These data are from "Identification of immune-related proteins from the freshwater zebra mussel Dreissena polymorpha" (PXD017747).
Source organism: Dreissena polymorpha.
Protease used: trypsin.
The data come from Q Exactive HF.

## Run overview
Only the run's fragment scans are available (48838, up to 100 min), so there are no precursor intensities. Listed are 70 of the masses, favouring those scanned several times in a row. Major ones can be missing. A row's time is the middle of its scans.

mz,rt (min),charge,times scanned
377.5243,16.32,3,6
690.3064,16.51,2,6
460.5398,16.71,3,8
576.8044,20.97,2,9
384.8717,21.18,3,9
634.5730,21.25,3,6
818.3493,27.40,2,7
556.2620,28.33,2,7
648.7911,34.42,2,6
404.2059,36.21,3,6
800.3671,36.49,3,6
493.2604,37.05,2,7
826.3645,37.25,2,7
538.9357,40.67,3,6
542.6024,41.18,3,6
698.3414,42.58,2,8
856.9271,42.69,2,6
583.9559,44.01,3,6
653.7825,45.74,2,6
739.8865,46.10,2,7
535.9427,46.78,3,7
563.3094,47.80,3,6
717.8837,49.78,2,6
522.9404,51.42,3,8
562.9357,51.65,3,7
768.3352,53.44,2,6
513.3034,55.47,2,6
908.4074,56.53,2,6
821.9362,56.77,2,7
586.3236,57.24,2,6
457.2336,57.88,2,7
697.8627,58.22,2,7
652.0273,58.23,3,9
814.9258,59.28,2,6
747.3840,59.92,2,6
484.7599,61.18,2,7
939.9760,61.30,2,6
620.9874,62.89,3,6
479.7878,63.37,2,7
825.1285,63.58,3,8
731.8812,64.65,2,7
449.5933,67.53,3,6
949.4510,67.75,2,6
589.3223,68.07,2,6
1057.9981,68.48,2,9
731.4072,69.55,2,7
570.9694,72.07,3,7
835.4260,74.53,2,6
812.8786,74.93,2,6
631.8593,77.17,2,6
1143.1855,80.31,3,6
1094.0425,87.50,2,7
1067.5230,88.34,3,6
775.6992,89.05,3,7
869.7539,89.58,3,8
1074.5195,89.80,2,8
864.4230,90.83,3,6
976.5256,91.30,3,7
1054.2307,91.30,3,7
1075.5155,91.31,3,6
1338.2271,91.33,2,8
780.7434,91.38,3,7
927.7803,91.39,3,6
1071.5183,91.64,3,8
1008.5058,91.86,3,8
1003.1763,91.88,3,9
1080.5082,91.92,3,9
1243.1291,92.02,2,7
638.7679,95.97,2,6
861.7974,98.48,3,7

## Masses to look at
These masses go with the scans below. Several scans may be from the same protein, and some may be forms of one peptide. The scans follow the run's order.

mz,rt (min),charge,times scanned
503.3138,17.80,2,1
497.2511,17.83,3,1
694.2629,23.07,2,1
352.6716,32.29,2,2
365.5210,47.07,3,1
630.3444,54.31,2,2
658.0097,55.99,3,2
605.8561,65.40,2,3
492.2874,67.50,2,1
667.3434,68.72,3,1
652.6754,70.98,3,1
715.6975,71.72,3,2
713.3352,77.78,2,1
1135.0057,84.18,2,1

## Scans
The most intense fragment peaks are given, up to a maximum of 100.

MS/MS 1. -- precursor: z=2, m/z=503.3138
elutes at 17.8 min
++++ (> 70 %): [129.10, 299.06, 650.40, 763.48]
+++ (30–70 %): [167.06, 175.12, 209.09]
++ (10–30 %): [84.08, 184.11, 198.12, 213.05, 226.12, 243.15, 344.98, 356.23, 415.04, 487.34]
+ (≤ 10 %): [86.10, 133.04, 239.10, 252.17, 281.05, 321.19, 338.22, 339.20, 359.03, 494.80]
Best hit: KNLLSKFR
How sure: leaning
Marked peaks:
y5: 650.40
y6: 763.48
y1: 175.12
immonium K-NH3: 84.08
b2-NH3: 226.12
b2: 243.15
b3: 356.23
immonium L/I: 86.10
b3-NH3: 339.20
precursor-NH3 2+: 494.80
b3-H2O: 338.22

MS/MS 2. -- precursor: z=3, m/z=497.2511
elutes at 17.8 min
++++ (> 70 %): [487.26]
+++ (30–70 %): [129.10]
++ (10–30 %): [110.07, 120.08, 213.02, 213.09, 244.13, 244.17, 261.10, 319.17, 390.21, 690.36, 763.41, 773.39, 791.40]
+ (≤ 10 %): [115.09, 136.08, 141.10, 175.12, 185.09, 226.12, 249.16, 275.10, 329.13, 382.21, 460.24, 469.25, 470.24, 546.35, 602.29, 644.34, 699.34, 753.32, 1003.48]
Best hit: FKREETPDPAGSR
How sure: confident
Marked peaks:
y5: 487.26
y5 2+: 244.13
internal PD: 213.09
y4: 390.21
immonium F: 120.08
b6-H2O: 773.39
y3: 319.17
a6: 763.41
b5: 690.36
b6: 791.40
y1: 175.12
y6: 602.29
internal PD-CO: 185.09
y5-NH3: 470.24
b8: 1003.48
y7: 699.34
y5-H2O: 469.25
internal PAG: 226.12

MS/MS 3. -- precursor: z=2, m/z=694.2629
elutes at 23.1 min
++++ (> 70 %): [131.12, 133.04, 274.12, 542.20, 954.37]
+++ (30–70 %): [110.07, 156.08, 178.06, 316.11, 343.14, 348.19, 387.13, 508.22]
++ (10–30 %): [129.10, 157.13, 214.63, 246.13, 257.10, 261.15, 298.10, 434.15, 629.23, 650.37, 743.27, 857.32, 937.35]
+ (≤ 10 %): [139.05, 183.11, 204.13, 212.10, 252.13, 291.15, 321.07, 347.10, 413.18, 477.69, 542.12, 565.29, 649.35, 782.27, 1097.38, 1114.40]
Best hit: LC(cam)C(cam)PNNSPEC(cam)H
How sure: confident
Marked peaks:
y4: 542.20
immonium C(cam): 133.04
y8: 954.37
b2: 274.12
y1: 156.08
y2: 316.11
immonium H: 110.07
internal PEC(cam): 387.13
a2: 246.13
y2-H2O: 298.10
y5: 629.23
y7: 857.32
b3: 434.15
y6: 743.27
y8-NH3: 937.35
y9: 1114.40
internal PNNS: 413.18
internal C(cam)C(cam): 321.07
y9-NH3: 1097.38
internal PN: 212.10
y8 2+: 477.69

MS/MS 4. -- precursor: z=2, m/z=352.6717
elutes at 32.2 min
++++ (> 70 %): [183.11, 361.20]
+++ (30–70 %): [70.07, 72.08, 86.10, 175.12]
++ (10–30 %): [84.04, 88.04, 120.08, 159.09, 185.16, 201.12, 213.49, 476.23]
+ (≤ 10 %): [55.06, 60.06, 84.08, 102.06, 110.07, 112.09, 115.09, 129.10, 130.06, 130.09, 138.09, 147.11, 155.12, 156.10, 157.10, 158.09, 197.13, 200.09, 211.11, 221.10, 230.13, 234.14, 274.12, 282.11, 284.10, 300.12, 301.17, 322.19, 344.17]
Best hit: no confident match

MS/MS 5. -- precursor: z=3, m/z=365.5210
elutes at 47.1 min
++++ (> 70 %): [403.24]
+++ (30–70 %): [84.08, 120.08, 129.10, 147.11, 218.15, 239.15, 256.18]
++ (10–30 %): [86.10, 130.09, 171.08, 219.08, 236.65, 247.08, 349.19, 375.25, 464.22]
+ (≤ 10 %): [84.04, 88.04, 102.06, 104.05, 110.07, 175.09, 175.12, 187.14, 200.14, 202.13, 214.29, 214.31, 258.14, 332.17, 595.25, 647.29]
Best hit: VRFPMDMAK
How sure: confident
Marked peaks:
b3: 403.24
b2: 256.18
y1: 147.11
b2-NH3: 239.15
y1-H2O: 129.10
b2-NH3 2+: 120.08
immonium K-NH3: 84.08
y2: 218.15
y1-NH3: 130.09
y4: 464.22
internal MD: 247.08
internal MD-CO: 219.08
a3: 375.25
y3: 349.19
immonium M: 104.05
y2-H2O: 200.14
b3 2+: 202.13
immonium D: 88.04

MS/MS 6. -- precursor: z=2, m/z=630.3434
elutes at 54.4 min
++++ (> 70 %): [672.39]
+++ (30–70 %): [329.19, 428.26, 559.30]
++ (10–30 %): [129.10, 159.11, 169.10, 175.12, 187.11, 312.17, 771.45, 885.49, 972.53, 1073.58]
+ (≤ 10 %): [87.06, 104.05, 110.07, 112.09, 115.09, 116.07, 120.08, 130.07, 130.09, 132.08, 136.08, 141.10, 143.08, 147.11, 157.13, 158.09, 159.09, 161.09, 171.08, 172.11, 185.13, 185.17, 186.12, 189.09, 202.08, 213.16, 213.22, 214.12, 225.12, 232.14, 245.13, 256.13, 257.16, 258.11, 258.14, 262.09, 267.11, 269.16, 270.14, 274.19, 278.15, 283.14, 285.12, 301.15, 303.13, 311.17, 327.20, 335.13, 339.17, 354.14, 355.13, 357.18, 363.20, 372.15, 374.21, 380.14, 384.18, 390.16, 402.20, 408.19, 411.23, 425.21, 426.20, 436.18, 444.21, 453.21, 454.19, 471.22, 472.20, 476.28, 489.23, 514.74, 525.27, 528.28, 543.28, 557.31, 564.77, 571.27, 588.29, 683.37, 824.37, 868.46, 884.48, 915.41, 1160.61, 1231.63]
Best hit: VSTSNVLMVPGR
How sure: confident
Marked peaks:
y6: 672.39
y3: 329.19
y5: 559.30
y4: 428.26
y7: 771.45
y3-NH3: 312.17
y8: 885.49
y9: 972.53
y1: 175.12
b2: 187.11
a2: 159.11
y10: 1073.58
b2-H2O: 169.10
b3-H2O: 270.14
b5: 489.23
internal SN: 202.08
internal SNV: 301.15
internal ST: 189.09
b5-NH3: 472.20
internal TSN-H2O: 285.12
y11: 1160.61
internal ST-H2O: 171.08
immonium N: 87.06
internal VL: 213.16
internal VL-CO: 185.17
b4-H2O: 357.18
b5-H2O: 471.22
internal TSN: 303.13
y2: 232.14
internal NV-CO: 186.12
internal NV: 214.12
internal TSNV: 402.20
b6-NH3: 571.27
y4-NH3: 411.23
internal ST-CO: 161.09
internal LM: 245.13
y1-NH3: 158.09
b6: 588.29
internal SNV-H2O: 283.14
immonium R-NH3: 112.09
internal NVL: 327.20
b7-H2O: 683.37
y10-H2O 2+: 528.28
y8-NH3: 868.46
internal STSN: 390.16
immonium M: 104.05

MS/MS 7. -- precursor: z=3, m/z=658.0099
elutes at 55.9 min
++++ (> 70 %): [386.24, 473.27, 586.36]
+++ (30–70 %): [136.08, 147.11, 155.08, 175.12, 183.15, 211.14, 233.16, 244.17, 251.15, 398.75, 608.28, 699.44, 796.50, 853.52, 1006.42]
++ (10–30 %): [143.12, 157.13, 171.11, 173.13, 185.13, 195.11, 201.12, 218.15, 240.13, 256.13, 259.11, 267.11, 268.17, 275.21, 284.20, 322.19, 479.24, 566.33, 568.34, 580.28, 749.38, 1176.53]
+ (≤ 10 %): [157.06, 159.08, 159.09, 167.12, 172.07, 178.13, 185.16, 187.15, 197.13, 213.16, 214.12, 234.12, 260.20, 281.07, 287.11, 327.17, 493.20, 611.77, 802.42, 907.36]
Best hit: VNAGHEPDADLGPLISPAAK
How sure: confident
Marked peaks:
y4: 386.24
y6: 586.36
y5: 473.27
b6: 608.28
b10: 1006.42
y8: 796.50
internal PL-CO: 183.15
y9: 853.52
y1: 147.11
y7: 699.44
y8 2+: 398.75
internal GP: 155.08
internal PL: 211.14
internal PAA: 240.13
b5: 479.24
y2: 218.15
internal HE: 267.11
y6-H2O: 568.34
internal SPA: 256.13
y2-NH3: 201.12
b12: 1176.53
internal LGP: 268.17
internal LG: 171.11
internal LG-CO: 143.12
b2: 214.12
internal SPAA: 327.17

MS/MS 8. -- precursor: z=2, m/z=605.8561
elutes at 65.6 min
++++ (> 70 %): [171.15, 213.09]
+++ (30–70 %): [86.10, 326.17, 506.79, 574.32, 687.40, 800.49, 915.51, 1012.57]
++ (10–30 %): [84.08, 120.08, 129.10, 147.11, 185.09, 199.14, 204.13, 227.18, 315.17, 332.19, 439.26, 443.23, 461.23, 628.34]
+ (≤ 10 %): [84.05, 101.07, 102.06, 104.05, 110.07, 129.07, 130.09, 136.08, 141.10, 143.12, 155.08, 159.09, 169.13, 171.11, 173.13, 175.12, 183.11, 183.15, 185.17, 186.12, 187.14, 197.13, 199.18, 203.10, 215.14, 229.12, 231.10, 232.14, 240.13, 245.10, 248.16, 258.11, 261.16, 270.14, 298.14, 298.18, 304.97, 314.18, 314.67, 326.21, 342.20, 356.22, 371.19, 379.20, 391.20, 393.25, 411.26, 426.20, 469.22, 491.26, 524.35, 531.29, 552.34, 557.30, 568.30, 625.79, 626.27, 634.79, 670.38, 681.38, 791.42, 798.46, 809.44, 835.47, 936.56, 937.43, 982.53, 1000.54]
Best hit: VVPDILLEQGK
How sure: confident
Marked peaks:
internal PD: 213.09
a2: 171.15
internal PDI: 326.17
y6: 687.40
y5: 574.32
immonium L/I: 86.10
y9: 1012.57
y7: 800.49
y8: 915.51
y9 2+: 506.79
y4: 461.23
internal PD-CO: 185.09
b2: 199.14
y3: 332.19
y1-H2O: 129.10
internal PDIL: 439.26
y1: 147.11
y4-H2O: 443.23
immonium K-NH3: 84.08
y3-NH3: 315.17
y2: 204.13
internal IL: 227.18
internal PDILL: 552.34
internal PDILLE: 681.38
y3-H2O: 314.18
y1-NH3: 130.09
immonium E-H2O: 84.05
immonium E: 102.06
immonium Q: 101.07
internal IL-CO: 199.18
internal DIL: 342.20
y2-H2O: 186.12
internal LLE: 356.22
internal EQ: 258.11
internal VP: 197.13
y6-NH3: 670.38
internal LEQ: 371.19
internal DI: 229.12
y5-NH3: 557.30
internal VP-CO: 169.13

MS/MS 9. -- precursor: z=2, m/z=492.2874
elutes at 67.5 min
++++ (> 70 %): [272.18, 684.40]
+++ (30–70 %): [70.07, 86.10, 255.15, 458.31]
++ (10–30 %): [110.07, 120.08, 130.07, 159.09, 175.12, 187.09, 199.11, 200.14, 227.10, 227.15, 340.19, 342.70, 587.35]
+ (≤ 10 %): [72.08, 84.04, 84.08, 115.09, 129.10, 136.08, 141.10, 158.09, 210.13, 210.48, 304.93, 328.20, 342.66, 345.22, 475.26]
Best hit: WIPELVAR
How sure: confident
Marked peaks:
y6: 684.40
a2: 272.18
immonium P: 70.07
immonium L/I: 86.10
y4: 458.31
y1: 175.12
y6 2+: 342.70
y5: 587.35
internal PE: 227.10
immonium W: 159.09
internal IPE: 340.19
internal PE-CO: 199.11
immonium V: 72.08
y1-NH3: 158.09
y3-NH3: 328.20
y3: 345.22
immonium E-H2O: 84.04

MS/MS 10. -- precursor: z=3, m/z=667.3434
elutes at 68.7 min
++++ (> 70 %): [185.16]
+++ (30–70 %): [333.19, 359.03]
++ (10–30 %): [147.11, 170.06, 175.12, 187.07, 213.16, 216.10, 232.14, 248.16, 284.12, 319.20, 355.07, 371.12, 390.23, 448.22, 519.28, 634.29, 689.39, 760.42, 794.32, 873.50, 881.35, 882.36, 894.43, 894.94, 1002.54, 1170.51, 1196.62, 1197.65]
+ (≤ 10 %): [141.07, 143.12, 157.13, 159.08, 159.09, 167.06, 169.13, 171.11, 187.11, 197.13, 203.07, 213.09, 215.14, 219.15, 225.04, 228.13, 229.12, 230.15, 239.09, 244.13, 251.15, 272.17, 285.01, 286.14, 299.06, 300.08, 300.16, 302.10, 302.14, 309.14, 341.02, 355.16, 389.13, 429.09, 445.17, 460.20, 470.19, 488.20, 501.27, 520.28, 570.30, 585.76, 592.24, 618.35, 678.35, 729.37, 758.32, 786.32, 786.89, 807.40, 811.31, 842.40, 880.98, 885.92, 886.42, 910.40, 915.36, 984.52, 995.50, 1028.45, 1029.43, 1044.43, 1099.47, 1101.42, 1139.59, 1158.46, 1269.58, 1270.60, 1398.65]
Best hit: LVSQDNFGHELAAVEAATK
How sure: confident
Marked peaks:
a2: 185.16
b2: 213.16
y2: 248.16
y17 2+ isotope: 894.94
y4: 390.23
y1: 147.11
y17 2+: 894.43
y5: 519.28
y12: 1196.62
y3: 319.20
y7: 689.39
y9: 873.50
y8: 760.42
y10: 1002.54
y6: 618.35
y2-H2O: 230.15
y4-NH3 2+: 187.11
y16-NH3 2+: 842.40
y17-NH3 2+ isotope: 886.42
y15 2+: 786.89
y17-NH3 2+: 885.92
y11: 1139.59
internal AAT: 244.13
y11 2+: 570.30
y5-H2O: 501.27
internal SQDN: 445.17
y14 2+: 729.37

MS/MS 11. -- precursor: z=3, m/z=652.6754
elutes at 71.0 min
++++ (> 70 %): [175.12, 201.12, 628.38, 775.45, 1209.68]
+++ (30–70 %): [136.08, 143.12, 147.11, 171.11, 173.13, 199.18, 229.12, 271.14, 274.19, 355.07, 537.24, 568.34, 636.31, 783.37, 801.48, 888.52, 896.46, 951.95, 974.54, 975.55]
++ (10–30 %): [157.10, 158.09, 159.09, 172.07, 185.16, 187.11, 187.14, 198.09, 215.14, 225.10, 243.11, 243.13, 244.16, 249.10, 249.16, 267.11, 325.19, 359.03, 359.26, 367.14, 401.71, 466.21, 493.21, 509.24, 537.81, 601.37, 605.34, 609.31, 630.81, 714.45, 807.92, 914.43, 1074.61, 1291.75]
Best hit: VGNAGSNFPSHIFPSLVGR
How sure: fairly confident
Marked peaks:
y7: 775.45
y11: 1209.68
y6: 628.38
y1: 175.12
y8: 888.52
b3: 271.14
internal GNA: 243.11
y15 2+: 807.92
y11 2+: 605.34
b2: 157.10
y1-NH3: 158.09

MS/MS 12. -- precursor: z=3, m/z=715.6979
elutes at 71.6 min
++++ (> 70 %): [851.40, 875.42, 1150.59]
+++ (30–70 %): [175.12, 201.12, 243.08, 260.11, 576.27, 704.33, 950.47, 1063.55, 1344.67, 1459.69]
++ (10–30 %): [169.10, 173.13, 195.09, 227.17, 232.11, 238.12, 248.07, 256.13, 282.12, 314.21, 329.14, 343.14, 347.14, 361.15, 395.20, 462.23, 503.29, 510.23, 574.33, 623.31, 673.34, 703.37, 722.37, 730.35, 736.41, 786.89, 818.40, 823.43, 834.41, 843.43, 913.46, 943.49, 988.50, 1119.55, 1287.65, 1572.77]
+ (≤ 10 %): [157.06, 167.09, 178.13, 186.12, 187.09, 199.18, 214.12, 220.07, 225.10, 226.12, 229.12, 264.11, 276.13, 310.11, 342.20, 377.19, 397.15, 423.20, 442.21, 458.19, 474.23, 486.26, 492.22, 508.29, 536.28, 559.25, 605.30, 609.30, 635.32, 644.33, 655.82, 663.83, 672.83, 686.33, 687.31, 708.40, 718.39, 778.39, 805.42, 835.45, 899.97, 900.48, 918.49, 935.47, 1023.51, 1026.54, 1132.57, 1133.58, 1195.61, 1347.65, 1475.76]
Best hit: VNDVEIKDIMIGDEASQLR
How sure: confident
Marked peaks:
y8: 875.42
y1: 175.12
y9: 988.50
y6: 703.37
y5: 574.33
b3: 329.14
y4: 503.29
b8: 913.46
y7: 818.40
y10: 1119.55
b9: 1026.54
b2: 214.12
internal VEI: 342.20
internal EIKD: 486.26
y16-H2O 2+ isotope: 900.48
y12: 1347.65
internal NDVE: 458.19
y18 2+: 1023.51
y13: 1475.76
a2: 186.12
y16-H2O 2+: 899.97

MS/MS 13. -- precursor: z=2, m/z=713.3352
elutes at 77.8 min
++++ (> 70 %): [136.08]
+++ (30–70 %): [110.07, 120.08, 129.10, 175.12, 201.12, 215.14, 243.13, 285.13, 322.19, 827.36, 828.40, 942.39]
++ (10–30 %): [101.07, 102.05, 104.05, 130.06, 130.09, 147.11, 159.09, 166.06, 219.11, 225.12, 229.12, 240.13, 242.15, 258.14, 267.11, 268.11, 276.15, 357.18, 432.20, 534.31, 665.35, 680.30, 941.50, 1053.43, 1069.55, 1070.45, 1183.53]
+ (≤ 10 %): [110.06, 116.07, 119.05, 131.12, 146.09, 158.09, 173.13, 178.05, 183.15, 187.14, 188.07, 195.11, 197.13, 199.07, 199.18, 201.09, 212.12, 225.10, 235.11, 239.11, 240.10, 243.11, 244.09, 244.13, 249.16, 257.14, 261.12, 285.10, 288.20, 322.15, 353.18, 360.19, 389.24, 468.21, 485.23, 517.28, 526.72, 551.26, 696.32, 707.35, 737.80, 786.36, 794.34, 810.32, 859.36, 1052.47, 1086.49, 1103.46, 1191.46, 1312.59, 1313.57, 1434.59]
Best hit: IELQDFENDFR
How sure: confident
Marked peaks:
b2: 243.13
y2: 322.19
a2: 215.14
y7: 942.39
immonium F: 120.08
y1: 175.12
y6: 827.36
y9: 1183.53
y8: 1070.45
immonium Q: 101.07
y8-NH3: 1053.43
y5: 680.30
immonium E: 102.05
internal LQD: 357.18
b2-H2O: 225.12
y4: 551.26
y10: 1312.59
y1-NH3: 158.09
y8-H2O 2+: 526.72
b9-H2O: 1086.49

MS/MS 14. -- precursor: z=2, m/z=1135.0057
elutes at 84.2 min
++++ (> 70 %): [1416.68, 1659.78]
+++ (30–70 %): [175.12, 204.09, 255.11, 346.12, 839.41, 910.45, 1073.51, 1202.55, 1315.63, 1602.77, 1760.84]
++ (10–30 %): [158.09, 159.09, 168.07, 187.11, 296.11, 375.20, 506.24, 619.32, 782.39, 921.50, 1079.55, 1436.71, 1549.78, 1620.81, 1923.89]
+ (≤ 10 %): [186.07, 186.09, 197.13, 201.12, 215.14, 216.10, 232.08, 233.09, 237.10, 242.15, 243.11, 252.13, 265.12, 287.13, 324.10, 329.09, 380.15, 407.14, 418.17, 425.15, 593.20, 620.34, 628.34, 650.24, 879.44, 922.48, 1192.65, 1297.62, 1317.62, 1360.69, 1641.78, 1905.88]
Best hit: NAC(cam)YTGWTLEYAGYLMAER
How sure: confident
Marked peaks:
y12: 1416.68
y14: 1659.78
y9: 1073.51
y11: 1315.63
y10: 1202.55
b3: 346.12
y15: 1760.84
y7: 839.41
y8: 910.45
y13: 1602.77
y1: 175.12
y16: 1923.89
y5: 619.32
y3: 375.20
y4: 506.24
internal C(cam)Y-CO: 296.11
y6: 782.39
immonium W: 159.09
a2: 158.09
internal C(cam)YT: 425.15
internal C(cam)YT-H2O: 407.14
b2: 186.09
internal C(cam)Y: 324.10
internal AC(cam): 232.08
b3-NH3: 329.09
y14-H2O: 1641.78
internal TL: 215.14
y11-H2O: 1297.62
y16-H2O: 1905.88
b5-NH3: 593.20
internal YT: 265.12
internal TL-H2O: 197.13
y2-NH3: 287.13

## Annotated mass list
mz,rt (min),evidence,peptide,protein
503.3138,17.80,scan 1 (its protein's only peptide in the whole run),KNLLSKFR (uncertain),"Uncharacterized protein (A0A9D4F2W6), if the peptide is right (rests on one peptide)"
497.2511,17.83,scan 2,FKREETPDPAGSR,NADP-dependent oxidoreductase domain-containing protein (A0A9D4BVX2)
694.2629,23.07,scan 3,LC(cam)C(cam)PNNSPEC(cam)H,Uncharacterized protein (A0A9D4GJC3)
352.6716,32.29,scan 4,unknown,-
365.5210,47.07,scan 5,VRFPMDMAK,NADP-dependent oxidoreductase domain-containing protein (A0A9D4BVX2)
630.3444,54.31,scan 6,VSTSNVLMVPGR,Short-chain collagen C4-like (A0A9D4ENL0)
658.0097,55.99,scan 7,VNAGHEPDADLGPLISPAAK,methylmalonate-semialdehyde dehydrogenase (CoA acylating) (A0A9D4L5R8)
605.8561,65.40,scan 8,VVPDILLEQGK,Citrate synthase (A0A9D4NHY0)
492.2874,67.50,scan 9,WIPELVAR,methylmalonate-semialdehyde dehydrogenase (CoA acylating) (A0A9D4L5R8)
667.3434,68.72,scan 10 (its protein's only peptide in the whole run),LVSQDNFGHELAAVEAATK,Uncharacterized protein (A0A9D4R7U4) (rests on one peptide)
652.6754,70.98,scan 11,VGNAGSNFPSHIFPSLVGR,Actin-related protein 2 (A0A9D3Z2V3)
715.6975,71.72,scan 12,VNDVEIKDIMIGDEASQLR,Actin-related protein 2 (A0A9D3Z2V3)
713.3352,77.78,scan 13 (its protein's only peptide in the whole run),IELQDFENDFR,Fibrinogen C-terminal domain-containing protein (A0A9D4JBJ8) (rests on one peptide)
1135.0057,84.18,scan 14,NAC(cam)YTGWTLEYAGYLMAER,Short-chain collagen C4-like (A0A9D4ENL0)

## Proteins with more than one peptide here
- Scans 2 and 5: 2 peptides of NADP-dependent oxidoreductase domain-containing protein (DPMN_070776, A0A9D4BVX2). These scans cover residues 98-106 and 236-248 of its 374 residues.
- Scans 6 and 14: 2 peptides of Short-chain collagen C4-like (DPMN_161509, A0A9D4ENL0). These scans cover residues 182-212 of its 274 residues.
- Scans 7 and 9: 2 peptides of methylmalonate-semialdehyde dehydrogenase (CoA acylating) (DPMN_094828, A0A9D4L5R8). These scans cover residues 320-327 and 333-352 of its 522 residues.
- Scans 11 and 12: 2 peptides of Actin-related protein 2 (DPMN_071390, A0A9D3Z2V3). These scans cover residues 20-38 and 47-65 of its 394 residues.